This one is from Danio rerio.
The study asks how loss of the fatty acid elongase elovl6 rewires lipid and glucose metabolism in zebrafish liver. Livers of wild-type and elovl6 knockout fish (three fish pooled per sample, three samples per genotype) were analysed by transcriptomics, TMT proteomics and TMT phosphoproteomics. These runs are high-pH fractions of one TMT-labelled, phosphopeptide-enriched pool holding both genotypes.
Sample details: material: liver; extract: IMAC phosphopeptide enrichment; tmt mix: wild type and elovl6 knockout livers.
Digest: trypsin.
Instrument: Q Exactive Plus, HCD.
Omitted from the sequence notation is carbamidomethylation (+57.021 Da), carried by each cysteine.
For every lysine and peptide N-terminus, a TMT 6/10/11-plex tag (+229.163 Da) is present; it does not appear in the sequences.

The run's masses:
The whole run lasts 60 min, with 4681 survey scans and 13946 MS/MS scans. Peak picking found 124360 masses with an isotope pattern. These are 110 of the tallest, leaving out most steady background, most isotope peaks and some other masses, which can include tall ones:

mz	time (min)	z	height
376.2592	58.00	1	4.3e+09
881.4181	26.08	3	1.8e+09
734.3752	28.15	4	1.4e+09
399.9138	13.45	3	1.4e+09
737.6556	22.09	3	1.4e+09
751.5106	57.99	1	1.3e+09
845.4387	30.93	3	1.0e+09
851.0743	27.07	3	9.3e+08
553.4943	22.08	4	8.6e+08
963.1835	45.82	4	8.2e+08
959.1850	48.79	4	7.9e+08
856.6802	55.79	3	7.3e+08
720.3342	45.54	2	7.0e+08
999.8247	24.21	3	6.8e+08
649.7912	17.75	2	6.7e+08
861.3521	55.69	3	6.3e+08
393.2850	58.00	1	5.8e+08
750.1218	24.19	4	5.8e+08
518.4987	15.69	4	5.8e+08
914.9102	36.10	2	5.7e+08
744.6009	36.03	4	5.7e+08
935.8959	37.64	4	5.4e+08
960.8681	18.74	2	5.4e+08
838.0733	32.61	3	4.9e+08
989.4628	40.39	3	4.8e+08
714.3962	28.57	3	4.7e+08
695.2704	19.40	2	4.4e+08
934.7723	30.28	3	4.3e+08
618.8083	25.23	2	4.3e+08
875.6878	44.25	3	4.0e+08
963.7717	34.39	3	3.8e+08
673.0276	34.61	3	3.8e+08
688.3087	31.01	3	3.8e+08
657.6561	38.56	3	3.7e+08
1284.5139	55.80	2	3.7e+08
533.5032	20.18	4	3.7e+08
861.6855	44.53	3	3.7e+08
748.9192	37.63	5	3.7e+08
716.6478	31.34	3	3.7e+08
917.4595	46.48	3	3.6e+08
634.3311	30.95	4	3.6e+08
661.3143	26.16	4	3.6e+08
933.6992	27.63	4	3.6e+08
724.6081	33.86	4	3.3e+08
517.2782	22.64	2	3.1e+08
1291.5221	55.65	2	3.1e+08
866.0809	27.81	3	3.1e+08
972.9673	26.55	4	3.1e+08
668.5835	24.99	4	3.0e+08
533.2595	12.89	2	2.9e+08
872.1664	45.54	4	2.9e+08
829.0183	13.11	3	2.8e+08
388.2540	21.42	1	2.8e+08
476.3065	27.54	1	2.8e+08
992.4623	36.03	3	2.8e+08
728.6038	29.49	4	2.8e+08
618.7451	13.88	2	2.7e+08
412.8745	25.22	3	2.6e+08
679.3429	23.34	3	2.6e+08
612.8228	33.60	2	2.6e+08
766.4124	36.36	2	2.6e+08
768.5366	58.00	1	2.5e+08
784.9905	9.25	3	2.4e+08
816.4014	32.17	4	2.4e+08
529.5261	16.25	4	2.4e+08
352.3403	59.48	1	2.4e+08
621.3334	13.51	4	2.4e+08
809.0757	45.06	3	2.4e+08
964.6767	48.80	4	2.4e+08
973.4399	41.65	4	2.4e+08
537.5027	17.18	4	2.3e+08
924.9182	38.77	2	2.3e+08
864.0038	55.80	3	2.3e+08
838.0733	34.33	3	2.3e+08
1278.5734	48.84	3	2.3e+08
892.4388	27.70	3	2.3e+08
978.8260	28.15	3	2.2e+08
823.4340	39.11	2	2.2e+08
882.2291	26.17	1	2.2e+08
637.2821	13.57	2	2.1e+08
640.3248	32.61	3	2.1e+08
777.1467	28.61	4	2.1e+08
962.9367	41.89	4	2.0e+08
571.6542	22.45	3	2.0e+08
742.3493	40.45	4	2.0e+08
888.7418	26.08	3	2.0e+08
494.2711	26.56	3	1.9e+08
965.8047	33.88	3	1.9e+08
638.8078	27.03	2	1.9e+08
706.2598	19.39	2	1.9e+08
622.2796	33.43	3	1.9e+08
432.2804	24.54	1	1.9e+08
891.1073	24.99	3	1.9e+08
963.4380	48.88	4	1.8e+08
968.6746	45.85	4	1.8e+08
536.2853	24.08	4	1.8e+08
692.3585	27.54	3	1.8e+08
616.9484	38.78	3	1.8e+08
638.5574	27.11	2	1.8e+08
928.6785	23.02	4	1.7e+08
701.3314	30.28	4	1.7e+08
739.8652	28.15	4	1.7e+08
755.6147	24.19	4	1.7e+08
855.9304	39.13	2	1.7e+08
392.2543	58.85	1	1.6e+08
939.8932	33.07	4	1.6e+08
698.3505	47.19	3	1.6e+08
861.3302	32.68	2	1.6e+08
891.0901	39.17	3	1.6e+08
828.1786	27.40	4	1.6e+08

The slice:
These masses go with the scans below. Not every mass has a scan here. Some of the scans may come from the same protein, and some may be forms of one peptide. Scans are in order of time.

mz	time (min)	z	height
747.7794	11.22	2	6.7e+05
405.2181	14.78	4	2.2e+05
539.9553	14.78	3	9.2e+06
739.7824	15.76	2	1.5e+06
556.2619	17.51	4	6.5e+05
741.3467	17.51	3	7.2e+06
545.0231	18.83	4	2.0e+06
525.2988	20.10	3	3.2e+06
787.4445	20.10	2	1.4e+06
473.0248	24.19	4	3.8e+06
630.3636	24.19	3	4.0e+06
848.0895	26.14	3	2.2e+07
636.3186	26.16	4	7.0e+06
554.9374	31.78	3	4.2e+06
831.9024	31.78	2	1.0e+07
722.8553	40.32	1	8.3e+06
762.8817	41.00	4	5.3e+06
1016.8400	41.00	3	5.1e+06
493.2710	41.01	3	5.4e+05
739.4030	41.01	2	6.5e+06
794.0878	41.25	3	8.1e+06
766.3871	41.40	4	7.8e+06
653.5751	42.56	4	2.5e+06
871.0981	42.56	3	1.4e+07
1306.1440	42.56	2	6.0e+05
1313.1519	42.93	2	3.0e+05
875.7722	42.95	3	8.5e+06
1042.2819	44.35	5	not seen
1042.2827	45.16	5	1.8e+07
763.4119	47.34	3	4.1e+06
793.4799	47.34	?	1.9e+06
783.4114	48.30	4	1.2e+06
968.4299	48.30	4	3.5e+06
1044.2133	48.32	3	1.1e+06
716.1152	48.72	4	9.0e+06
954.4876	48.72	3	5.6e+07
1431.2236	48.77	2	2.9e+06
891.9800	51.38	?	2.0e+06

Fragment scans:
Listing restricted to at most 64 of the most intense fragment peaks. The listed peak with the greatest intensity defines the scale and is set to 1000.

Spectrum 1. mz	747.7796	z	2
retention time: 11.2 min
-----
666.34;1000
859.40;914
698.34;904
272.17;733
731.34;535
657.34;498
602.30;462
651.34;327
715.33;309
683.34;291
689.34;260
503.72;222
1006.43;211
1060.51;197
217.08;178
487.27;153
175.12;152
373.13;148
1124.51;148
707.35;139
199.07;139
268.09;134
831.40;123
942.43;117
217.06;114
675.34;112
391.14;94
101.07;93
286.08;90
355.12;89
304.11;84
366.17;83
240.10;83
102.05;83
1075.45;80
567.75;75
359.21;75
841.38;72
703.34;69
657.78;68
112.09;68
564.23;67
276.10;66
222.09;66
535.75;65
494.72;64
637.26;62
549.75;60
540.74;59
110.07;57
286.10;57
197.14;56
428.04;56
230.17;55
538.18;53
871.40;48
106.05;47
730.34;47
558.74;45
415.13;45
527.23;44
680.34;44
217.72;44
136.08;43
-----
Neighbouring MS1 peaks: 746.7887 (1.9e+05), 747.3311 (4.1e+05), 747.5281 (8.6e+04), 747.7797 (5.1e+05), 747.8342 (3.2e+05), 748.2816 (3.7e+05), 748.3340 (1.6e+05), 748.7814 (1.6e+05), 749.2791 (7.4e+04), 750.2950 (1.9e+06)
Sequence: EQDEQM[Oxidation]SS[Phospho]ES
Match confidence: 0.55
Other candidates: EQDEQM[Oxidation]S[Phospho]SES (0.35); EQDEQM[Oxidation]SSES[Phospho] (0.05)
Protein: Hepatoma-derived growth factor-related protein 2 (hdgfl2, Q5XXA7)
What each peak is, taking the likeliest candidate: 101.07 imm. Q, 102.05 imm. E, 106.05 y1, 217.08 y2-H2O, 230.17 intact tag, 304.11 y3-H3PO4, 355.12 internal QDE-H2O, 359.21 b1, 373.13 internal QDE, 391.14 y4-H3PO4, 487.27 b2, 538.18 y5-H3PO4, 602.30 b3, 703.34 a4, 731.34 b4, 831.40 a5, 841.38 b5-H2O, 859.40 b5, 942.43 b6-CH4SO, 1006.43 b6, 1075.45 b7-H2O

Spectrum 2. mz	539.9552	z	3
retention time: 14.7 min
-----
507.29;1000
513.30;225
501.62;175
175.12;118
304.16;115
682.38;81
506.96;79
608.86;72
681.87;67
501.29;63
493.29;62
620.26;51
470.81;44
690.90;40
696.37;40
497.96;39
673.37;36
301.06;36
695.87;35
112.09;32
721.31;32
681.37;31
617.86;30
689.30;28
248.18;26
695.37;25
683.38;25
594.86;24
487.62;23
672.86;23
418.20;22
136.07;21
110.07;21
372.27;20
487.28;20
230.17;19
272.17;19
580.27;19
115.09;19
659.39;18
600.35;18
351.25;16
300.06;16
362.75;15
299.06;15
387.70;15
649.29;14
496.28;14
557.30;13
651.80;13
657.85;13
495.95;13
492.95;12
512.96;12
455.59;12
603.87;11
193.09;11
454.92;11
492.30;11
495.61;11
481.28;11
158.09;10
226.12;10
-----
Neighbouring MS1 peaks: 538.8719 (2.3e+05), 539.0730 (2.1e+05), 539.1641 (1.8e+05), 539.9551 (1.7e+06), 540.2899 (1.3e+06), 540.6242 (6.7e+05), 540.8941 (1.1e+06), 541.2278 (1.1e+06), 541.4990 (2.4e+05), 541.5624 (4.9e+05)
Sequence: KRQS[Phospho]FEER
Match confidence: 0.99
Protein: Microtubule-associated serine/threonine-protein kinase 4 isoform X1 (mast4, A0AC58JM51)
What each peak is: 112.09 imm. R-NH3, 158.09 y1-NH3, 175.12 y1, 230.17 intact tag, 304.16 y2, 372.27 b2^2, 470.81 b4-H3PO4^2, 507.29 precursor-H3PO4^3, 580.27 y4, 608.86 b6-H3PO4^2, 649.29 y5-H3PO4, 657.85 b6^2

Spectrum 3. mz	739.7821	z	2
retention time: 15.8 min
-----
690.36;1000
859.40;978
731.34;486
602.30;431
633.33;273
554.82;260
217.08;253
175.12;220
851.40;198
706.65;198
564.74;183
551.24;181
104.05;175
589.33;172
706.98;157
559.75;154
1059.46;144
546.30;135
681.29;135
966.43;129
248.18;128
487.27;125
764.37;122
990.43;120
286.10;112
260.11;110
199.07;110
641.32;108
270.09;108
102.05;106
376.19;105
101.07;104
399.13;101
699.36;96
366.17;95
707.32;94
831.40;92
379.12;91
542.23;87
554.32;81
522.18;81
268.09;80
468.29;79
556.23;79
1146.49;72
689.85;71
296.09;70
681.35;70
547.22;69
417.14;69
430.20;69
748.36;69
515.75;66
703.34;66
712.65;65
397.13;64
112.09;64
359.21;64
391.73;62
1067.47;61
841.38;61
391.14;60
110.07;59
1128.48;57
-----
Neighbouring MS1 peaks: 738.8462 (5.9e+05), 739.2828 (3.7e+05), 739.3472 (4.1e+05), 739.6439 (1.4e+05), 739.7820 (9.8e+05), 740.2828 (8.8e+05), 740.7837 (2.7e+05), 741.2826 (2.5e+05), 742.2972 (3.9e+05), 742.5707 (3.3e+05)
Sequence: EQDEQMS[Phospho]SES
Match confidence: 0.65
Other candidates: EQDEQMSS[Phospho]ES (0.25); EQDEQMSSES[Phospho] (0.05)
Protein: Hepatoma-derived growth factor-related protein 2 (hdgfl2, Q5XXA7)
What each peak is, taking the likeliest candidate: 101.07 imm. Q, 102.05 imm. E, 104.05 imm. M, 217.08 y2-H2O, 359.21 b1, 391.14 y4-H3PO4, 487.27 b2, 522.18 y5-H3PO4, 602.30 b3, 703.34 a4, 731.34 b4, 831.40 a5, 841.38 b5-H2O, 859.40 b5, 990.43 b6, 1059.46 b7-H3PO4, 1146.49 b8-H3PO4

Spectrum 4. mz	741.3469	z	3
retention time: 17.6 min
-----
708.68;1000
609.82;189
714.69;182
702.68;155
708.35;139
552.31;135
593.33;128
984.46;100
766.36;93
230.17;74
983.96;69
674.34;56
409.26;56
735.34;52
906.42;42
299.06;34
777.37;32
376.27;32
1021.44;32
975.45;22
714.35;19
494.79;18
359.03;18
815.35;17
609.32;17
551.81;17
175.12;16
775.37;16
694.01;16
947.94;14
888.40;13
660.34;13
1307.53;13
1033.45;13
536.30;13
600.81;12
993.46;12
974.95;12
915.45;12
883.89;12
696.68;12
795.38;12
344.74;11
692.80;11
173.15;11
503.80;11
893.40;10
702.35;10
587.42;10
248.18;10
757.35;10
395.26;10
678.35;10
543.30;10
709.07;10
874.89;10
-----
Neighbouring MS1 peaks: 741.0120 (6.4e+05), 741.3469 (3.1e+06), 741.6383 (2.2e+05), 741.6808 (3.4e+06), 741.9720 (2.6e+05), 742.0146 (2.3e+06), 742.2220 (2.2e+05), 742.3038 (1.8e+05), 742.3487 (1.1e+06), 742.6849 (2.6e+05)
Sequence: KTEGNDDES[Phospho]DGCK
Match confidence: 0.99
Protein: Deoxynucleotidyltransferase terminal-interacting protein 2 (dnttip2, A0A8N7UZA2)
What each peak is: 230.17 intact tag, 344.74 b2^2, 376.27 y1, 409.26 b3^2, 494.79 b5^2, 536.30 y2, 543.30 b6-H2O^2, 552.31 b6^2, 587.42 b1, 593.33 y3, 600.81 b7-H2O^2, 609.82 b7^2, 674.34 b8^2, 708.35 y4, 708.68 precursor-H3PO4^3, 735.34 precursor-H2O^3, 766.36 b10-H3PO4^2, 777.37 y5-H3PO4, 815.35 b10^2, 874.89 b12-H3PO4^2, 906.42 y6-H3PO4, 1021.44 y7-H3PO4, 1307.53 y10-H3PO4

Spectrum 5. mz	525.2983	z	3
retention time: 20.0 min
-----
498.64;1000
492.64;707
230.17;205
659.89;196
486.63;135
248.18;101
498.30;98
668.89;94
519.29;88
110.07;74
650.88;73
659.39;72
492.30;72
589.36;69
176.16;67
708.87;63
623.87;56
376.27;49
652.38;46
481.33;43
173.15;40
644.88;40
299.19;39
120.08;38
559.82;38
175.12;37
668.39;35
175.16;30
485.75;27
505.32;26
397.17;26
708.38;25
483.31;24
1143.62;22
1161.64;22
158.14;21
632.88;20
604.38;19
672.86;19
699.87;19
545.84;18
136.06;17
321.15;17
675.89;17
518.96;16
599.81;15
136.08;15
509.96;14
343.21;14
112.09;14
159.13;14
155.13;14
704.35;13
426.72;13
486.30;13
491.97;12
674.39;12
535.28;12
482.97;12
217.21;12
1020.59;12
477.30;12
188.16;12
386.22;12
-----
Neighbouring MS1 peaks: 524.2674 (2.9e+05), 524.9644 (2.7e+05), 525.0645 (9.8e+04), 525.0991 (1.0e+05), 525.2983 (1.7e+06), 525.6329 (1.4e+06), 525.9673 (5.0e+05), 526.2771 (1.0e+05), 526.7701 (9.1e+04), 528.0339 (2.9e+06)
Sequence: S[Phospho]SKEVEK
Match confidence: 0.95
Protein: ATP-binding cassette sub-family F member 1 (abcf1, A0A8M9PN87)
What each peak is: 230.17 intact tag, 376.27 y1, 386.22 b2-H3PO4, 397.17 b1, 485.75 b4^2, 486.30 b5-H3PO4^2, 492.64 precursor-H3PO4^3, 505.32 y2, 519.29 precursor-H2O^3, 535.28 b5^2, 545.84 y5^2, 589.36 y6^2, 599.81 b6^2, 604.38 y3

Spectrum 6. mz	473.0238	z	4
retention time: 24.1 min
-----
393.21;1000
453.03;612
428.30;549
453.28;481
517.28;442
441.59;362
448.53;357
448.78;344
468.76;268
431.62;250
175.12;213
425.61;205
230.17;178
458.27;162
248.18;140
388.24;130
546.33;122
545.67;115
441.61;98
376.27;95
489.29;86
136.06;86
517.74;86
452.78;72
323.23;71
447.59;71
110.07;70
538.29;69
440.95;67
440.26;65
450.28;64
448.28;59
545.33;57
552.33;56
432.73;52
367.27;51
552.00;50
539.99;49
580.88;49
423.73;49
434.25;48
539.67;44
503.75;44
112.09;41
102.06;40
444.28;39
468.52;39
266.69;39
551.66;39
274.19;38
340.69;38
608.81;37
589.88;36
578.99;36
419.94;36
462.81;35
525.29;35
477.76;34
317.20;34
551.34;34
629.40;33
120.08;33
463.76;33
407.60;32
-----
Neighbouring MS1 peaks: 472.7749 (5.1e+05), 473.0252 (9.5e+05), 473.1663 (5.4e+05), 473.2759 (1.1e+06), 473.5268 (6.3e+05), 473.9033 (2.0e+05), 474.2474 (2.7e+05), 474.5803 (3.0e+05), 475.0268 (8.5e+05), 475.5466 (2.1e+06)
Sequence: SAEPPRS[Phospho]PLLKR
Match confidence: 0.99
Protein: Microtubule-associated serine/threonine-protein kinase 4 isoform X1 (mast4, A0AC58JM51)
What each peak is: 102.06 imm. E, 112.09 imm. R-NH3, 175.12 y1, 230.17 intact tag, 266.69 y2^2, 317.20 b1, 323.23 y3^2, 388.24 b2, 428.30 y5^2, 434.25 b6^2, 448.53 precursor-H3PO4^4, 448.78 precursor-H3PO4^4 M+1, 458.27 y9^3, 462.81 y6-H3PO4^2, 468.52 precursor-H2O^4, 468.76 b7-H3PO4^2, 489.29 a3, 517.28 b3, 517.74 b7^2

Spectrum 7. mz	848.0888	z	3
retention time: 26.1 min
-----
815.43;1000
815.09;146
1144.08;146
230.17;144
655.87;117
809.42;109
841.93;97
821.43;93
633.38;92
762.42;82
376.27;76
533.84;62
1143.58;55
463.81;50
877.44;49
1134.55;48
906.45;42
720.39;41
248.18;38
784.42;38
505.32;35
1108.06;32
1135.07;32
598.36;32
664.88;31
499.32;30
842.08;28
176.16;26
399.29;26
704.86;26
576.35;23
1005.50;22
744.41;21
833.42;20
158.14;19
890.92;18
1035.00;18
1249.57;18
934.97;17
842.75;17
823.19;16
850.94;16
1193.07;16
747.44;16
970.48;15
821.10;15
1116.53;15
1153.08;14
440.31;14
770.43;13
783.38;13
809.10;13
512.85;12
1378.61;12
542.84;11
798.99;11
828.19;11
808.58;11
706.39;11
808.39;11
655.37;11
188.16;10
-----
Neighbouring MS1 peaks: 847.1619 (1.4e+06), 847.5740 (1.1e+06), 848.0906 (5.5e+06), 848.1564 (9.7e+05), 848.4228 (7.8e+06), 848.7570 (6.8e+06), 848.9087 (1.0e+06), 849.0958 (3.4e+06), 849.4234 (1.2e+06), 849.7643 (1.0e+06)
Sequence: PIKEAS[Phospho]EDEQDEGAEK
Match confidence: 0.99
Protein: ATP-binding cassette sub-family F member 1 (abcf1, A0A8M9PN87)
What each peak is: 230.17 intact tag, 376.27 y1, 399.29 b3^2, 440.31 b2, 463.81 b4^2, 499.32 b5^2, 505.32 y2, 533.84 b6-H3PO4^2, 576.35 y3, 598.36 b7-H3PO4^2, 633.38 y4, 655.87 b8-H3PO4^2, 704.86 b8^2, 720.39 b9-H3PO4^2, 744.41 y5-H2O, 762.42 y5, 784.42 b10-H3PO4^2, 815.43 precursor-H3PO4^3, 833.42 b10^2, 841.93 b11-H3PO4^2, 842.08 precursor-H2O^3, 877.44 y6, 890.92 b11^2, 906.45 b12-H3PO4^2, 934.97 b13-H3PO4^2, 970.48 b14-H3PO4^2, 1005.50 y7, 1035.00 b15-H3PO4^2, 1116.53 y8-H2O, 1134.55 y8, 1249.57 y9, 1378.61 y10

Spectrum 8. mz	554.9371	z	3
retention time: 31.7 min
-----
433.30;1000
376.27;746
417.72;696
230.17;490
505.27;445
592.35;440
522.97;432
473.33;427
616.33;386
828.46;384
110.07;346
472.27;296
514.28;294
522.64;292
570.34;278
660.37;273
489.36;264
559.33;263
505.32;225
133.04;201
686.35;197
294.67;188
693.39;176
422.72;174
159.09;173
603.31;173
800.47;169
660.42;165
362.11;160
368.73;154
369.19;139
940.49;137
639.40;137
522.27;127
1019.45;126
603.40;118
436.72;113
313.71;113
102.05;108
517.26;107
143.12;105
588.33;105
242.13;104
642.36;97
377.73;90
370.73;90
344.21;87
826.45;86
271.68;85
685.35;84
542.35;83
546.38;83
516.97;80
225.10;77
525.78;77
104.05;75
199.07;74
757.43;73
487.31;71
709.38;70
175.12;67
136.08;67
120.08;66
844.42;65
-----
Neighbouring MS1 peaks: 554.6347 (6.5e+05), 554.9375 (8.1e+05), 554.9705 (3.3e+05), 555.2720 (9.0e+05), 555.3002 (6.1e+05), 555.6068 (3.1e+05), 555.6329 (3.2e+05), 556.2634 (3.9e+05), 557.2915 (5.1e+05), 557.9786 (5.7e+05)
Sequence: SMS[Phospho]VCEGGIGK
Match confidence: 0.85
Other candidates: S[Phospho]MSVCEGGIGK (0.10)
Protein: Uncharacterized protein LOC777623 (zgc:154093, A0JMP3)
What each peak is, taking the likeliest candidate: 102.05 imm. E, 104.05 imm. M, 133.04 imm. C(cam), 230.17 intact tag, 376.27 y1, 433.30 y2, 517.26 b3-H3PO4, 546.38 y3, 603.40 y4, 616.33 b4-H3PO4, 660.42 y5, 1019.45 b8-H3PO4

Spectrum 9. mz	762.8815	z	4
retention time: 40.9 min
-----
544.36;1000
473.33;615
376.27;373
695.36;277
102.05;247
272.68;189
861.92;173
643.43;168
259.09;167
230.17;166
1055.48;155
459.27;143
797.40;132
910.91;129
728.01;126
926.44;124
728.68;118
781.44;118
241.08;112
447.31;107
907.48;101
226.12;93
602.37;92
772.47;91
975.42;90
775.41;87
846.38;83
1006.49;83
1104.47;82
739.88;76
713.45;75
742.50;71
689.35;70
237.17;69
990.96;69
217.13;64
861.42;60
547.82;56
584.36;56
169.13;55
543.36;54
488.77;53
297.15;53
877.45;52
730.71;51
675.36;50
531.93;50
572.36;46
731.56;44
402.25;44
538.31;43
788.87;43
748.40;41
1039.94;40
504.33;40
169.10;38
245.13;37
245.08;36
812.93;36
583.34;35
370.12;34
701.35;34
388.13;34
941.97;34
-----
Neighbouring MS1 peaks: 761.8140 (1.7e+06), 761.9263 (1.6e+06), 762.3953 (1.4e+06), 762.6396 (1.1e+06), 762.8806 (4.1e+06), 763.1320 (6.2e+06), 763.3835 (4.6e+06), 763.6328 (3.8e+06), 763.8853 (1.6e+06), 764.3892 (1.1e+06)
Sequence: KLS[Phospho]VQAS[Phospho]DEDEEEEVVVPAK
Match confidence: 0.99
Protein: a variant or close relative of ATP-binding cassette sub-family F member 1 (abcf1, A0A8M9PN87)
What each peak is: 102.05 imm. E, 169.10 internal PA, 230.17 intact tag, 241.08 internal EE-H2O, 245.08 internal DE, 259.09 internal EE, 272.68 y3^2, 370.12 internal EEE-H2O, 376.27 y1, 388.13 internal EEE, 447.31 y2, 544.36 y3, 547.82 b5^2, 583.34 b6^2, 643.43 y4, 675.36 b8-H3PO4^2, 739.88 b9-H3PO4^2, 742.50 y5, 788.87 b9^2, 797.40 b10-H3PO4^2, 846.38 b10^2, 861.92 b11-H3PO4^2, 910.91 b11^2, 926.44 b12-H3PO4^2, 975.42 b12^2, 990.96 b13-H3PO4^2, 1039.94 b13^2, 1055.48 b14-H3PO4^2, 1104.47 b14^2

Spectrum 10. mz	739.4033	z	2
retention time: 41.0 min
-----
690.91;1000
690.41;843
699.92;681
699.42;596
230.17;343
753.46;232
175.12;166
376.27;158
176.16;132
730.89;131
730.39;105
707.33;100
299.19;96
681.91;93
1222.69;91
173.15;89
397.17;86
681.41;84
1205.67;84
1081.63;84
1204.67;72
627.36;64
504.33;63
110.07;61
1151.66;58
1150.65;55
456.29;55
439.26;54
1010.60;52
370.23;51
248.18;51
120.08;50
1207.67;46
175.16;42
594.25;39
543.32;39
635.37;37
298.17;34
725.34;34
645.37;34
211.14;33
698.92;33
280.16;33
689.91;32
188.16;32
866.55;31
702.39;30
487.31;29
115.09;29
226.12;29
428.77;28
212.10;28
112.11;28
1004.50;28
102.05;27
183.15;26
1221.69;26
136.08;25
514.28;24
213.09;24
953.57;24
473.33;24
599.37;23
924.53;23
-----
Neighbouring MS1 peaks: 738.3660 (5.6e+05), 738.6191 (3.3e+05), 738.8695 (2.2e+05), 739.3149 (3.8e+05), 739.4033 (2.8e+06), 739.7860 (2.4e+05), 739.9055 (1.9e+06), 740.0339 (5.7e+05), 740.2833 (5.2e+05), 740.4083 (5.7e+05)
Sequence: S[Phospho]AGSIPLSPLAR
Match confidence: 0.99
Protein: Microtubule-associated serine/threonine-protein kinase 4 isoform X1 (mast4, A0AC58JM51)
What each peak is: 175.12 y1, 230.17 intact tag, 280.16 internal SIP-H2O, 298.17 internal SIP, 370.23 b2-H3PO4, 397.17 b1, 439.26 y4-NH3, 456.29 y4, 514.28 b4-H3PO4, 543.32 y5, 594.25 b4-H2O, 627.36 b5-H3PO4, 690.41 precursor-H3PO4^2, 690.91 precursor-H3PO4^2 M+1, 707.33 b5-H2O, 725.34 b5, 730.39 precursor-H2O^2, 730.89 precursor-H2O^2 M+1, 753.46 y7, 866.55 y8, 924.53 b8-H3PO4, 953.57 y9, 1004.50 b8-H2O, 1010.60 y10, 1081.63 y11

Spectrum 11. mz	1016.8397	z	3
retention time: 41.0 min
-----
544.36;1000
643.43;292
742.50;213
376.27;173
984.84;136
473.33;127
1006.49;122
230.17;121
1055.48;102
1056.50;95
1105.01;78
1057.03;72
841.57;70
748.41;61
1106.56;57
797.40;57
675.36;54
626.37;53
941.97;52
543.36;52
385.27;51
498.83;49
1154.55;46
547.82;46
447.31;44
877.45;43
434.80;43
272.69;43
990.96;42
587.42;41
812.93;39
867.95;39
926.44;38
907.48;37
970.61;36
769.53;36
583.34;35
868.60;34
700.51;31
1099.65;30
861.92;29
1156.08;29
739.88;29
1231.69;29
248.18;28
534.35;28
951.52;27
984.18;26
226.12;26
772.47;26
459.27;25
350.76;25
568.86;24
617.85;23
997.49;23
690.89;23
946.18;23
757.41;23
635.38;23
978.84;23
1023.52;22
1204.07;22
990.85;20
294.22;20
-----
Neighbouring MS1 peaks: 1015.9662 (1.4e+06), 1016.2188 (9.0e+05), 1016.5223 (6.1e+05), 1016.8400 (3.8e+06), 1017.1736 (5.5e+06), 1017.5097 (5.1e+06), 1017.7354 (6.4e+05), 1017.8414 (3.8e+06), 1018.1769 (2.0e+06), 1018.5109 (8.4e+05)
Same neutral mass as scan 9, in a different charge state and at about the same time. Recurring here: scan 9's b5^2, b6^2, y1, y2, y3, y3^2, y4 and y5.
Sequence: KLS[Phospho]VQAS[Phospho]DEDEEEEVVVPAK
Match confidence: 0.99
Protein: a variant or close relative of ATP-binding cassette sub-family F member 1 (abcf1, A0A8M9PN87)
What each peak is: 230.17 intact tag, 272.69 y3^2, 294.22 b1^2, 350.76 b2^2, 376.27 y1, 385.27 b3-H3PO4^2, 434.80 b4-H3PO4^2, 447.31 y2, 498.83 b5-H3PO4^2, 534.35 b6-H3PO4^2, 544.36 y3, 547.82 b5^2, 583.34 b6^2, 587.42 b1, 617.85 b7-H3PO4^2, 643.43 y4, 675.36 b8-H3PO4^2, 700.51 b2, 739.88 b9-H3PO4^2, 742.50 y5, 769.53 b3-H3PO4, 797.40 b10-H3PO4^2, 841.57 y6, 861.92 b11-H3PO4^2, 868.60 b4-H3PO4, 926.44 b12-H3PO4^2, 970.61 y7, 984.18 precursor-H3PO4^3, 990.96 b13-H3PO4^2, 1055.48 b14-H3PO4^2, 1099.65 y8, 1105.01 b15-H3PO4^2, 1154.55 b16-H3PO4^2, 1204.07 b17-H3PO4^2

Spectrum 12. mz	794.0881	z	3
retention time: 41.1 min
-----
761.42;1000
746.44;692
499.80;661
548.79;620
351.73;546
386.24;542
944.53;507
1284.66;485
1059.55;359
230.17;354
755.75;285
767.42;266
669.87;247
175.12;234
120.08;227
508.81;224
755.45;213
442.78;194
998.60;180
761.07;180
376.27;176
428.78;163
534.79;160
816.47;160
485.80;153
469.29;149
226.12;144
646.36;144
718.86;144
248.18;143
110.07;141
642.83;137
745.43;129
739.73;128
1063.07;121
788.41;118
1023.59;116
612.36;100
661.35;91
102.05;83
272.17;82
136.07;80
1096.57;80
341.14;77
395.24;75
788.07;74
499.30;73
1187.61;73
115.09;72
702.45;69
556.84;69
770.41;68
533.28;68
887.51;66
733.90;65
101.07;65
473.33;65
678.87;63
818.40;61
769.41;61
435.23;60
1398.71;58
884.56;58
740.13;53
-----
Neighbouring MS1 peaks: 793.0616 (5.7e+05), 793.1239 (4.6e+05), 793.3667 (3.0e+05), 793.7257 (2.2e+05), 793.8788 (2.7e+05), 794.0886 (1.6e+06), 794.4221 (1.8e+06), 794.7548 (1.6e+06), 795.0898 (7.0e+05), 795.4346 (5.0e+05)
Sequence: KDS[Phospho]INPQDGAAVIQVMR
Match confidence: 0.99
Protein: tRNA-specific adenosine deaminase 2 (adat2, Q5RIV4)
What each peak is: 101.07 imm. Q, 175.12 y1, 226.12 internal PQ, 230.17 intact tag, 341.14 internal PQD, 351.73 b2^2, 386.24 b3-H3PO4^2, 435.23 b3^2, 442.78 b4-H3PO4^2, 499.80 b5-H3PO4^2, 533.28 y4, 548.79 b5^2, 612.36 b7-H3PO4^2, 642.83 y12^2, 646.36 y5, 661.35 b7^2, 669.87 b8-H3PO4^2, 702.45 b2, 718.86 b8^2, 733.90 b10-H3PO4^2, 745.43 y6, 761.42 precursor-H3PO4^3, 769.41 b11-H3PO4^2, 788.07 precursor-H2O^3, 788.41 precursor-NH3^3, 816.47 y7, 818.40 b11^2, 884.56 b4-H3PO4, 887.51 y8, 944.53 y9, 998.60 b5-H3PO4, 1059.55 y10, 1096.57 b5, 1187.61 y11, 1284.66 y12, 1398.71 y13

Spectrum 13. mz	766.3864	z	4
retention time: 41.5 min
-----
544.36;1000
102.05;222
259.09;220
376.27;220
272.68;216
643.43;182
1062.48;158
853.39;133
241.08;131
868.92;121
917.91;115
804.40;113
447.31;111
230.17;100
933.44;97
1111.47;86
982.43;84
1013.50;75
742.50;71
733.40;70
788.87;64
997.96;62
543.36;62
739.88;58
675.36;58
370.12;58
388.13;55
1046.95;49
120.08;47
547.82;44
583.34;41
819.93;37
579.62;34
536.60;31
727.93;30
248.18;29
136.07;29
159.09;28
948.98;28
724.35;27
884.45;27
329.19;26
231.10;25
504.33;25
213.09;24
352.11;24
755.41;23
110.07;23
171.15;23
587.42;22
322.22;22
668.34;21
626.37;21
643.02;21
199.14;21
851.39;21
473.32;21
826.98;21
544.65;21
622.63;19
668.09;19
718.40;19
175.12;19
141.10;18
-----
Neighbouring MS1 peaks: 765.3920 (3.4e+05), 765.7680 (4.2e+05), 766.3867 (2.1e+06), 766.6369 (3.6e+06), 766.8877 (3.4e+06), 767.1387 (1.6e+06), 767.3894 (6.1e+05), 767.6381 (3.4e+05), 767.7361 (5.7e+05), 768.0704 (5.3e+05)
Sequence: KLS[Phospho]VQAS[Phospho]DEEEEEEVVVPAK
Match confidence: 0.99
Protein: ATP-binding cassette sub-family F member 1 (abcf1, A0A8M9PN87)
What each peak is: 102.05 imm. E, 171.15 internal VV-CO, 199.14 internal VV, 230.17 intact tag, 231.10 internal EE-CO, 241.08 internal EE-H2O, 259.09 internal EE, 272.68 y3^2, 322.22 y4^2, 370.12 internal EEE-H2O, 376.27 y1, 388.13 internal EEE, 447.31 y2, 544.36 y3, 547.82 b5^2, 583.34 b6^2, 587.42 b1, 643.43 y4, 675.36 b8-H3PO4^2, 724.35 b8^2, 739.88 b9-H3PO4^2, 742.50 y5, 788.87 b9^2, 804.40 b10-H3PO4^2, 853.39 b10^2, 868.92 b11-H3PO4^2, 917.91 b11^2, 933.44 b12-H3PO4^2, 982.43 b12^2, 997.96 b13-H3PO4^2, 1046.95 b13^2, 1062.48 b14-H3PO4^2, 1111.47 b14^2

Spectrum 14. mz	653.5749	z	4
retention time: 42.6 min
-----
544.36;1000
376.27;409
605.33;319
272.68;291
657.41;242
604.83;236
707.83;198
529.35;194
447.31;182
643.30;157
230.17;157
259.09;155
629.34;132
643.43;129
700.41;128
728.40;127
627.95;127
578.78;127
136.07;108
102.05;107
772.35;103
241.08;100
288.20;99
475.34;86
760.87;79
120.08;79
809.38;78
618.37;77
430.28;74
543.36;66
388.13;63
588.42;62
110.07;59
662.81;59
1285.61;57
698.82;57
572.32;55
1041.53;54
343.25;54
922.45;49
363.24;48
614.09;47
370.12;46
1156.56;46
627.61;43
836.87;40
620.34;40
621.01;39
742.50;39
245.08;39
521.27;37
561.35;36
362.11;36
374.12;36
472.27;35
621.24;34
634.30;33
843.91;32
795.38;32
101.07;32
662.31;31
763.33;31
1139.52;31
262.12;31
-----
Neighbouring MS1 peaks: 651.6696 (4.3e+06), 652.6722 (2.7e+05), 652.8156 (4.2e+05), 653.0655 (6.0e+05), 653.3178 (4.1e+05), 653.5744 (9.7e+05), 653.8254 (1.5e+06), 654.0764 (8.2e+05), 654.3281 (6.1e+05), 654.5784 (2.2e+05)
Compared with scan 9, the neutral mass is about 437.23 Da lighter. The peaks in common include that scan's y1, y2, y3, y3^2, y4 and y5.
Sequence: LSVQAS[Phospho]DEDEEEEVVVPAK
Match confidence: 0.99
Protein: a variant or close relative of ATP-binding cassette sub-family F member 1 (abcf1, A0A8M9PN87)
What each peak is: 101.07 imm. Q, 102.05 imm. E, 230.17 intact tag, 241.08 internal EE-H2O, 245.08 internal DE, 259.09 internal EE, 272.68 y3^2, 343.25 b1, 370.12 internal EEE-H2O, 374.12 internal EDE, 376.27 y1, 388.13 internal EEE, 430.28 b2, 447.31 y2, 529.35 b3, 544.36 y3, 643.43 y4, 657.41 b4, 742.50 y5, 1041.53 b8-H3PO4, 1139.52 b8, 1156.56 b9-H3PO4, 1285.61 b10-H3PO4

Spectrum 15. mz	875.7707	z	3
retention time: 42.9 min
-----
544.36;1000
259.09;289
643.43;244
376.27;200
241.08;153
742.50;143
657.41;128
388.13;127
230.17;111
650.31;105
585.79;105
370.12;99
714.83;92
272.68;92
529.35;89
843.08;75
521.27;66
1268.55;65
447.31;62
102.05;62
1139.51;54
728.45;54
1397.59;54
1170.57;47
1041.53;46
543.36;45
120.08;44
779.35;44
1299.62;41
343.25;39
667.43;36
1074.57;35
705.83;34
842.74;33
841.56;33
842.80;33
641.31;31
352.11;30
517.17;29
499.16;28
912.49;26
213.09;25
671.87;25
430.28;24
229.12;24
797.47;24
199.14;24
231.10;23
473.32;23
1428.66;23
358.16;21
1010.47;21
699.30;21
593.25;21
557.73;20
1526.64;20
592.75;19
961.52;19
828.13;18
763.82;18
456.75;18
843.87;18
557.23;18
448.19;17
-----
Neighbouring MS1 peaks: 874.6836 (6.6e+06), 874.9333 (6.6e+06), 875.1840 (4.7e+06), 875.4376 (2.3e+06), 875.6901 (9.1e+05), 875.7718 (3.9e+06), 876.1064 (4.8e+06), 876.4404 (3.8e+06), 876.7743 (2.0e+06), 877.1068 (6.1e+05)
Against scan 13, the neutral mass is about 437.23 Da lighter. Recurring here: scan 13's y1, y2, y3, y3^2, y4 and y5.
Sequence: LSVQAS[Phospho]DEEEEEEVVVPAK
Match confidence: 0.99
Protein: ATP-binding cassette sub-family F member 1 (abcf1, A0A8M9PN87)
What each peak is: 102.05 imm. E, 199.14 internal VV, 229.12 internal EV, 230.17 intact tag, 231.10 internal EE-CO, 241.08 internal EE-H2O, 259.09 internal EE, 272.68 y3^2, 343.25 b1, 358.16 internal EEV, 370.12 internal EEE-H2O, 376.27 y1, 388.13 internal EEE, 430.28 b2, 447.31 y2, 517.17 internal EEEE, 529.35 b3, 544.36 y3, 643.43 y4, 657.41 b4, 728.45 b5, 742.50 y5, 797.47 b6-H3PO4, 841.56 y6, 912.49 b7-H3PO4, 1010.47 b7, 1041.53 b8-H3PO4, 1139.51 b8, 1170.57 b9-H3PO4, 1268.55 b9, 1299.62 b10-H3PO4, 1397.59 b10, 1428.66 b11-H3PO4, 1526.64 b11

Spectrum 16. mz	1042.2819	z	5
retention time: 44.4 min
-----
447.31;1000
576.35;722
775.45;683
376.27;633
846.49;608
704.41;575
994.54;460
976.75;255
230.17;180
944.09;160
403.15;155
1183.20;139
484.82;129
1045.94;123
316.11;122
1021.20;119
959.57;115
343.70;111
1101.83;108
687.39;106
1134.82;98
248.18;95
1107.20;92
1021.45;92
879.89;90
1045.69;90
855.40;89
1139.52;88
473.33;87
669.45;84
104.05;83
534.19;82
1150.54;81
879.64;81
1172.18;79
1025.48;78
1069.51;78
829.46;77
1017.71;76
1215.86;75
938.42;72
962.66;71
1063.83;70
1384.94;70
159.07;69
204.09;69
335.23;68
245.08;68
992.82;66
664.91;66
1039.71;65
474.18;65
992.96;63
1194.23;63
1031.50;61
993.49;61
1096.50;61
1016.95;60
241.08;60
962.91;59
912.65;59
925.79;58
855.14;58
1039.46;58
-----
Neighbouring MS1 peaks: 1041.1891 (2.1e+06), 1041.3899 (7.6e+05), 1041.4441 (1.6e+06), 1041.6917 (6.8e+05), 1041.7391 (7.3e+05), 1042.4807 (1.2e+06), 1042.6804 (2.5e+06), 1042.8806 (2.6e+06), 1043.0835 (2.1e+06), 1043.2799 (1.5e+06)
Sequence: GKPARPPPS[Phospho]DDDEEEEEKS[Phospho]DDNDIMMSAEDAIAAQEAK
Match confidence: 0.25
Other candidates: GKPARPPPS[Phospho]DDDEEEEEKSDDNDIMMS[Phospho]AEDAIAAQEAK (0.25); GKPARPPPSDDDEEEEEKS[Phospho]DDNDIMMS[Phospho]AEDAIAAQEAK (0.05)
Protein: ATP-binding cassette sub-family F member 1 (abcf1, A0A8M9PN87), if the peptide is right
What each peak is, taking the likeliest candidate: 104.05 imm. M, 159.07 internal SA, 230.17 intact tag, 245.08 internal DE, 316.11 internal AED, 343.70 y4-H2O^2, 376.27 y1, 403.15 internal SAED, 447.31 y2, 484.82 b5^2, 576.35 y3, 664.91 b9-H3PO4^2, 687.39 y4-NH3, 704.41 y4, 775.45 y5, 829.46 y6-NH3, 846.49 y6, 959.57 y7

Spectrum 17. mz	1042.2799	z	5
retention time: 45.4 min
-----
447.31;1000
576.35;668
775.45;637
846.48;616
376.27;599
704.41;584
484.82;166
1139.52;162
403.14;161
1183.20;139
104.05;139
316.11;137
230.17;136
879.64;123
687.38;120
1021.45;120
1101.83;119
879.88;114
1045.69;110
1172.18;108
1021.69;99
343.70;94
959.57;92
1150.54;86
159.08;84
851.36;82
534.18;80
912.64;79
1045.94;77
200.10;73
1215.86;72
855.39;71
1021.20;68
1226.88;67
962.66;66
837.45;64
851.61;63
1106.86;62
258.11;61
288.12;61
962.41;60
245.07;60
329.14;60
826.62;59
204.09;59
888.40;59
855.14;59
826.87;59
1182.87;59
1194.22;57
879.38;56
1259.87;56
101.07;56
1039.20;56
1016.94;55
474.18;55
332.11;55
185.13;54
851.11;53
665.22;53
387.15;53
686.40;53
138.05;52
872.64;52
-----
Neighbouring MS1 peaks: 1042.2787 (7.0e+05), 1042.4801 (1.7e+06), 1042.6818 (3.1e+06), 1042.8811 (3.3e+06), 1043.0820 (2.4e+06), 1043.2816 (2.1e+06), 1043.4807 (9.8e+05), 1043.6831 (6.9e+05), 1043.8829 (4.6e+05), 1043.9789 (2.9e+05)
Sequence: GKPARPPPS[Phospho]DDDEEEEEKS[Phospho]DDNDIMMSAEDAIAAQEAK
Match confidence: 0.30
Other candidates: GKPARPPPS[Phospho]DDDEEEEEKSDDNDIMMS[Phospho]AEDAIAAQEAK (0.25)
Protein: ATP-binding cassette sub-family F member 1 (abcf1, A0A8M9PN87), if the peptide is right
What each peak is, taking the likeliest candidate: 101.07 imm. Q, 104.05 imm. M, 159.08 internal SA, 185.13 internal AI, 200.10 internal AQ, 230.17 intact tag, 245.07 internal DE, 258.11 internal QE, 288.12 internal SAE, 316.11 internal AED, 329.14 internal AQE, 343.70 y4-H2O^2, 376.27 y1, 387.15 internal AEDA, 403.14 internal SAED, 447.31 y2, 484.82 b5^2, 576.35 y3, 686.40 y4-H2O, 687.38 y4-NH3, 704.41 y4, 775.45 y5, 837.45 b12-H3PO4^2, 846.48 y6, 959.57 y7

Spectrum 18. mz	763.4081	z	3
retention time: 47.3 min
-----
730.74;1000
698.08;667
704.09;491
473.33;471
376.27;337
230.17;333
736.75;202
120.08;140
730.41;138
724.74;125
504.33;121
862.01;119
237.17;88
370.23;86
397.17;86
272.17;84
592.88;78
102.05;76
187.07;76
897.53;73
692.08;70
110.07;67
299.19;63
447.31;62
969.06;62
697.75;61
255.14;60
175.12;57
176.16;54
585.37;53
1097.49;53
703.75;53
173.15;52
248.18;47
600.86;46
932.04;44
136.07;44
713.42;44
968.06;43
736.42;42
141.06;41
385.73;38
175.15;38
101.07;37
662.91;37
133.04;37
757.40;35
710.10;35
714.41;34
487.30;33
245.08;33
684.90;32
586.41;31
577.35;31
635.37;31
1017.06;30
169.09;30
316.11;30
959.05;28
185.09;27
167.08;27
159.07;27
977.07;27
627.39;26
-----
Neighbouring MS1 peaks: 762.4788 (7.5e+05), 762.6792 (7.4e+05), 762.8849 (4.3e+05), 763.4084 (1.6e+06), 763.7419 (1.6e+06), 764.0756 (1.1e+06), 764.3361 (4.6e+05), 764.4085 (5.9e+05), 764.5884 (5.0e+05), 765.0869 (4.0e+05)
Sequence: S[Phospho]APSLTAS[Phospho]LKELSLPR
Match confidence: 0.98
Protein: Microtubule-associated serine/threonine-protein kinase 4 isoform X1 (mast4, A0AC58JM51)
What each peak is: 102.05 imm. E, 175.12 y1, 230.17 intact tag, 255.14 y2-NH3, 272.17 y2, 370.23 b2-H3PO4, 397.17 b1, 585.37 y5, 592.88 y8^2, 627.39 y9-H3PO4^2, 662.91 y10-H3PO4^2, 714.41 y6, 730.74 precursor-H3PO4^3, 757.40 precursor-H2O^3, 862.01 y14-H3PO4^2, 897.53 y15-H3PO4^2

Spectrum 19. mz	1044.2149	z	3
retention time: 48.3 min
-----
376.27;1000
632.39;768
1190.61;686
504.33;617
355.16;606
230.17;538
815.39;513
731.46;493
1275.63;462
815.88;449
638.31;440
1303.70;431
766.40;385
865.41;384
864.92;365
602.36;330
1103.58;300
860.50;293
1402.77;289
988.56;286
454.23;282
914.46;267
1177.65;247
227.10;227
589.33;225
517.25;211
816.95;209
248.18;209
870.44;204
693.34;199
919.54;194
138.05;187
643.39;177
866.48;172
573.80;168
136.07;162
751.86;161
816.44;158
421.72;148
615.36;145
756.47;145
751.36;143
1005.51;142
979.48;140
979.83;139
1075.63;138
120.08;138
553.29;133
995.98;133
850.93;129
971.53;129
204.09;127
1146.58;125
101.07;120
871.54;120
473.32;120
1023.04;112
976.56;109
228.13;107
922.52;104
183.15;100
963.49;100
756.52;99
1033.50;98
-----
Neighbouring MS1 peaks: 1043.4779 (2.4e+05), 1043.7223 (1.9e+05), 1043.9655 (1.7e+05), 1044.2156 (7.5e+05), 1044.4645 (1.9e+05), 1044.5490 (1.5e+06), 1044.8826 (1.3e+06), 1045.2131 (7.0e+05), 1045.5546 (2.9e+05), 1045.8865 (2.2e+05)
Sequence: RFS[Phospho]GIYLEPEQVVLSDQEVQQK
Match confidence: 0.99
Protein: SH2 domain-containing protein 4A (sh2d4a, A0A8M2B2I8)
What each peak is: 101.07 imm. Q, 120.08 imm. F, 136.07 imm. Y, 227.10 internal EP, 228.13 internal QV, 230.17 intact tag, 355.16 internal PEQ, 376.27 y1, 454.23 internal PEQV, 504.33 y2, 517.25 b6^2, 553.29 internal PEQVV, 573.80 b7^2, 589.33 b8-H3PO4^2, 602.36 b3-H3PO4, 615.36 y3-NH3, 632.39 y3, 638.31 b8^2, 731.46 y4, 751.36 b10^2, 751.86 b10^2 M+1, 766.40 b11-H3PO4^2, 815.39 b11^2, 860.50 y5, 864.92 b12^2, 870.44 b5, 914.46 b13^2, 971.53 y6-NH3, 988.56 y6, 1005.51 b15-H2O^2, 1023.04 b16-H3PO4^2, 1033.50 b6, 1103.58 y7, 1146.58 b7, 1177.65 b8-H3PO4, 1190.61 y8, 1275.63 b8, 1303.70 y9, 1402.77 y10

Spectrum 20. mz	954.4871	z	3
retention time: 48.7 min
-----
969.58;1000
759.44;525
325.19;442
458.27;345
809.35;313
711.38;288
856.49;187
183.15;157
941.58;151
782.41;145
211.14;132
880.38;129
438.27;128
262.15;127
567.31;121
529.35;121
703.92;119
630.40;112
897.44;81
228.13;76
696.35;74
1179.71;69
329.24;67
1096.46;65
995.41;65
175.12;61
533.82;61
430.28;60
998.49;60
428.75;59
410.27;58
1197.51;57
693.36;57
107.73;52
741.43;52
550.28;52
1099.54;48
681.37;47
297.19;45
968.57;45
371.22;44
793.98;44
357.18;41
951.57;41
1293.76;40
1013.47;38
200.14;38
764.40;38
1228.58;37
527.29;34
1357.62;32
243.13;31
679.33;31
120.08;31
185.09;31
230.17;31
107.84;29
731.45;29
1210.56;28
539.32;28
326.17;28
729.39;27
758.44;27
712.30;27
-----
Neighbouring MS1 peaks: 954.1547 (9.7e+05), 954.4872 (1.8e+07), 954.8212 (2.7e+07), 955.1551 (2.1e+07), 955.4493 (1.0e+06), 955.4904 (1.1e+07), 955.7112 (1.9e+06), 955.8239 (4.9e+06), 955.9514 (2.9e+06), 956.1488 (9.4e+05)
Sequence: VTVTEPIPLNLEETTDAPSS[Phospho]PVSR
Match confidence: 0.95
Protein: Deoxynucleotidyltransferase terminal-interacting protein 2 (dnttip2, A0A8N7UZA2)
What each peak is: 175.12 y1, 183.15 internal PI-CO, 185.09 internal PS, 200.14 internal LN-CO, 211.14 internal PI, 228.13 internal LN, 230.17 intact tag, 243.13 internal LE, 262.15 y2, 325.19 internal PLN, 329.24 b1, 357.18 internal NLE, 430.28 b2, 438.27 internal IPLN, 458.27 y4, 527.29 y5-H3PO4, 529.35 b3, 567.31 internal PLNLE, 630.40 b4, 696.35 internal PLNLEE, 711.38 y7-H3PO4, 712.30 y6, 731.45 a5, 741.43 b5-H2O, 759.44 b5, 782.41 y8-H3PO4, 809.35 y7, 856.49 b6, 880.38 y8, 897.44 y9-H3PO4, 941.58 a7, 951.57 b7-H2O, 969.58 b7, 995.41 y9, 998.49 y10-H3PO4, 1096.46 y10, 1099.54 y11-H3PO4, 1179.71 b9, 1197.51 y11, 1228.58 y12-H3PO4, 1293.76 b10, 1357.62 y13-H3PO4

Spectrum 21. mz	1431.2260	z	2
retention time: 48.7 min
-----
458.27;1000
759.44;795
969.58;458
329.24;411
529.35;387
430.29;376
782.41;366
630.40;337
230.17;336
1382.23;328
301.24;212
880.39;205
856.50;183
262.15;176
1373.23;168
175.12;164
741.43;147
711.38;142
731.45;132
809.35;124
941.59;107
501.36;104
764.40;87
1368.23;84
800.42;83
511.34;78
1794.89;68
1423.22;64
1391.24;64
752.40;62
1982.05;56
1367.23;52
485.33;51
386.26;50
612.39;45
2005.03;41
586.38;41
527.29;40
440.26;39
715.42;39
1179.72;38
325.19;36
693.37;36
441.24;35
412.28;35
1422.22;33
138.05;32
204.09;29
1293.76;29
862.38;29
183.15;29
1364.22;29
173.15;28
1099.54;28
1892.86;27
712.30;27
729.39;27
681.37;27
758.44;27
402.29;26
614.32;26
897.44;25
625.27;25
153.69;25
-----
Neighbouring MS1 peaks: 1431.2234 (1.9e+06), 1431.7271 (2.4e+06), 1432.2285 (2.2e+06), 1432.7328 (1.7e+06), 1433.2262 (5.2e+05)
Same neutral mass as scan 20, at another charge and at about the same time. Shared peaks include that scan's b9, b10, y1, y2, y4, y6, y7 and y8.
Sequence: VTVTEPIPLNLEETTDAPSS[Phospho]PVSR
Match confidence: 0.99
Protein: Deoxynucleotidyltransferase terminal-interacting protein 2 (dnttip2, A0A8N7UZA2)
What each peak is: 175.12 y1, 230.17 intact tag, 262.15 y2, 301.24 a1, 325.19 internal PLN, 329.24 b1, 402.29 a2, 412.28 b2-H2O, 430.29 b2, 440.26 y4-H2O, 441.24 y4-NH3, 458.27 y4, 501.36 a3, 511.34 b3-H2O, 527.29 y5-H3PO4, 529.35 b3, 612.39 b4-H2O, 614.32 y6-H3PO4, 625.27 y5, 630.40 b4, 711.38 y7-H3PO4, 712.30 y6, 731.45 a5, 741.43 b5-H2O, 759.44 b5, 782.41 y8-H3PO4, 809.35 y7, 856.50 b6, 862.38 y8-H2O, 880.39 y8, 897.44 y9-H3PO4, 941.59 a7, 969.58 b7, 1099.54 y11-H3PO4, 1179.72 b9, 1293.76 b10, 1382.23 precursor-H3PO4^2, 1422.22 precursor-H2O^2, 1794.89 y17-H3PO4, 1892.86 y17, 1982.05 b16, 2005.03 y19-H3PO4

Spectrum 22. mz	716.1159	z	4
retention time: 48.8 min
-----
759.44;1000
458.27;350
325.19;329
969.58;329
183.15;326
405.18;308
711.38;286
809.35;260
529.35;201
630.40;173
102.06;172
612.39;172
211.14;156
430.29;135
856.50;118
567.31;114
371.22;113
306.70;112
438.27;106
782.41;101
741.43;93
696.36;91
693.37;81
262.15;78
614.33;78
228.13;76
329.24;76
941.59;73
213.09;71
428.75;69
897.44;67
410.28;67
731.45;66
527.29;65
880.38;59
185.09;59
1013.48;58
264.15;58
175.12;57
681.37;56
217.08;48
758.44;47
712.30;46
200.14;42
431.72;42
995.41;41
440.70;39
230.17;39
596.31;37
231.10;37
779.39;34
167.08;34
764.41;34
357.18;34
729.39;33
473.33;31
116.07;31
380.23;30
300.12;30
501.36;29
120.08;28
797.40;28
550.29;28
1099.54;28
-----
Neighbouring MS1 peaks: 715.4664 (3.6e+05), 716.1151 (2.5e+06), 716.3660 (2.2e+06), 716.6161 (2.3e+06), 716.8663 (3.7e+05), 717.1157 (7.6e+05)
Same neutral mass as scan 21, in a different charge state and at about the same time. The peaks in common include that scan's b5, b6, b7, y1, y2, y4, y6 and y7.
Sequence: VTVTEPIPLNLEETTDAPSS[Phospho]PVSR
Match confidence: 0.98
Protein: Deoxynucleotidyltransferase terminal-interacting protein 2 (dnttip2, A0A8N7UZA2)
What each peak is: 102.06 imm. E, 167.08 internal PS-H2O, 175.12 y1, 183.15 internal PI-CO, 185.09 internal PS, 200.14 internal LN-CO, 211.14 internal PI, 213.09 internal TE-H2O, 217.08 internal TD, 228.13 internal LN, 230.17 intact tag, 231.10 internal TE, 262.15 y2, 264.15 y5-H3PO4^2, 325.19 internal PLN, 329.24 b1, 357.18 internal NLE, 405.18 y7^2, 430.29 b2, 438.27 internal IPLN, 440.70 y8^2, 458.27 y4, 501.36 a3, 527.29 y5-H3PO4, 529.35 b3, 567.31 internal PLNLE, 612.39 b4-H2O, 614.33 y6-H3PO4, 630.40 b4, 696.36 internal PLNLEE, 711.38 y7-H3PO4, 712.30 y6, 731.45 a5, 741.43 b5-H2O, 759.44 b5, 782.41 y8-H3PO4, 809.35 y7, 856.50 b6, 897.44 y9-H3PO4, 941.59 a7, 969.58 b7, 1099.54 y11-H3PO4

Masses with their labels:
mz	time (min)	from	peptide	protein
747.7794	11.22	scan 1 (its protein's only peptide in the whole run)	EQDEQM[Oxidation]SS[Phospho]ES (site uncertain)	hdgfl2 (rests on one peptide)
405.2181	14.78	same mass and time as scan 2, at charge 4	KRQS[Phospho]FEER	mast4
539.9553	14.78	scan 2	KRQS[Phospho]FEER	mast4
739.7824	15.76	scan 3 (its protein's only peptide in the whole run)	EQDEQMS[Phospho]SES (site uncertain)	hdgfl2 (rests on one peptide)
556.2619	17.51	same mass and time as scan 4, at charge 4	KTEGNDDES[Phospho]DGCK	dnttip2
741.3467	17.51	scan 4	KTEGNDDES[Phospho]DGCK	dnttip2
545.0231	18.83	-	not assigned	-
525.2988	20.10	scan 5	S[Phospho]SKEVEK	abcf1
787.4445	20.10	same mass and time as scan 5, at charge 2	S[Phospho]SKEVEK	abcf1
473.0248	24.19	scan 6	SAEPPRS[Phospho]PLLKR	mast4
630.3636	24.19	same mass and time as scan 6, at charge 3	SAEPPRS[Phospho]PLLKR	mast4
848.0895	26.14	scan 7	PIKEAS[Phospho]EDEQDEGAEK	abcf1
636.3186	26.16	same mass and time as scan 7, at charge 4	PIKEAS[Phospho]EDEQDEGAEK	abcf1
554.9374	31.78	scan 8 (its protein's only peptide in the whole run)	SMS[Phospho]VCEGGIGK (site uncertain)	Uncharacterized protein LOC777623 (A0JMP3) (rests on one peptide)
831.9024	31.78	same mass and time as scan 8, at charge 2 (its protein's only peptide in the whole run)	SMS[Phospho]VCEGGIGK (site uncertain)	Uncharacterized protein LOC777623 (A0JMP3) (rests on one peptide)
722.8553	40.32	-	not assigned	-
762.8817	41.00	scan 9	KLS[Phospho]VQAS[Phospho]DEDEEEEVVVPAK	a variant or close relative of abcf1
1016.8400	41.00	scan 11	KLS[Phospho]VQAS[Phospho]DEDEEEEVVVPAK	a variant or close relative of abcf1
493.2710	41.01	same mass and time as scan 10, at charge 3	S[Phospho]AGSIPLSPLAR	mast4
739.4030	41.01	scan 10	S[Phospho]AGSIPLSPLAR	mast4
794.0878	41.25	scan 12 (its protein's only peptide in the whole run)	KDS[Phospho]INPQDGAAVIQVMR	adat2 (rests on one peptide)
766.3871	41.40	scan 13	KLS[Phospho]VQAS[Phospho]DEEEEEEVVVPAK	abcf1
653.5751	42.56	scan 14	LSVQAS[Phospho]DEDEEEEVVVPAK	a variant or close relative of abcf1
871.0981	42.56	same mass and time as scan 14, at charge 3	LSVQAS[Phospho]DEDEEEEVVVPAK	a variant or close relative of abcf1
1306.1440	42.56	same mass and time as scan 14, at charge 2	LSVQAS[Phospho]DEDEEEEVVVPAK	a variant or close relative of abcf1
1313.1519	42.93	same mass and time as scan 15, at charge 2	LSVQAS[Phospho]DEEEEEEVVVPAK	abcf1
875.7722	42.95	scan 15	LSVQAS[Phospho]DEEEEEEVVVPAK	abcf1
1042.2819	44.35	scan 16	GKPARPPPS[Phospho]DDDEEEEEKS[Phospho]DDNDIMMSAEDAIAAQEAK (only a guess)	abcf1, if the peptide is right
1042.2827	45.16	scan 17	GKPARPPPS[Phospho]DDDEEEEEKS[Phospho]DDNDIMMSAEDAIAAQEAK (only a guess)	abcf1, if the peptide is right
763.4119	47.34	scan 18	S[Phospho]APSLTAS[Phospho]LKELSLPR	mast4
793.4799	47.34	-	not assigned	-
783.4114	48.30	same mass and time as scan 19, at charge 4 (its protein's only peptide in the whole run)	RFS[Phospho]GIYLEPEQVVLSDQEVQQK	sh2d4a (rests on one peptide)
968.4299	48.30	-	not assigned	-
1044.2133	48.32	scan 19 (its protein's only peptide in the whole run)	RFS[Phospho]GIYLEPEQVVLSDQEVQQK	sh2d4a (rests on one peptide)
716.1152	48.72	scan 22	VTVTEPIPLNLEETTDAPSS[Phospho]PVSR	dnttip2
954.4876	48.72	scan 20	VTVTEPIPLNLEETTDAPSS[Phospho]PVSR	dnttip2
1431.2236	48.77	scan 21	VTVTEPIPLNLEETTDAPSS[Phospho]PVSR	dnttip2
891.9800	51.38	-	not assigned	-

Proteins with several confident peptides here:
- Scans 2, 6, 10 and 18: 4 peptides of Microtubule-associated serine/threonine-protein kinase 4 isoform X1 (mast4, A0AC58JM51). These scans cover residues 171-186, 1354-1365, 1418-1429 and 1652-1659 of its 2592 residues.
- Scans 4, 20, 21 and 22: 2 peptides of Deoxynucleotidyltransferase terminal-interacting protein 2 (dnttip2, A0A8N7UZA2). These scans cover residues 229-252 and 260-272 of its 941 residues.
- Scans 5, 7, 9, 11, 13, 14 and 15: 6 peptides of ATP-binding cassette sub-family F member 1 (abcf1, A0A8M9PN87) or of its close relatives. Scans 16 and 17 may belong here too.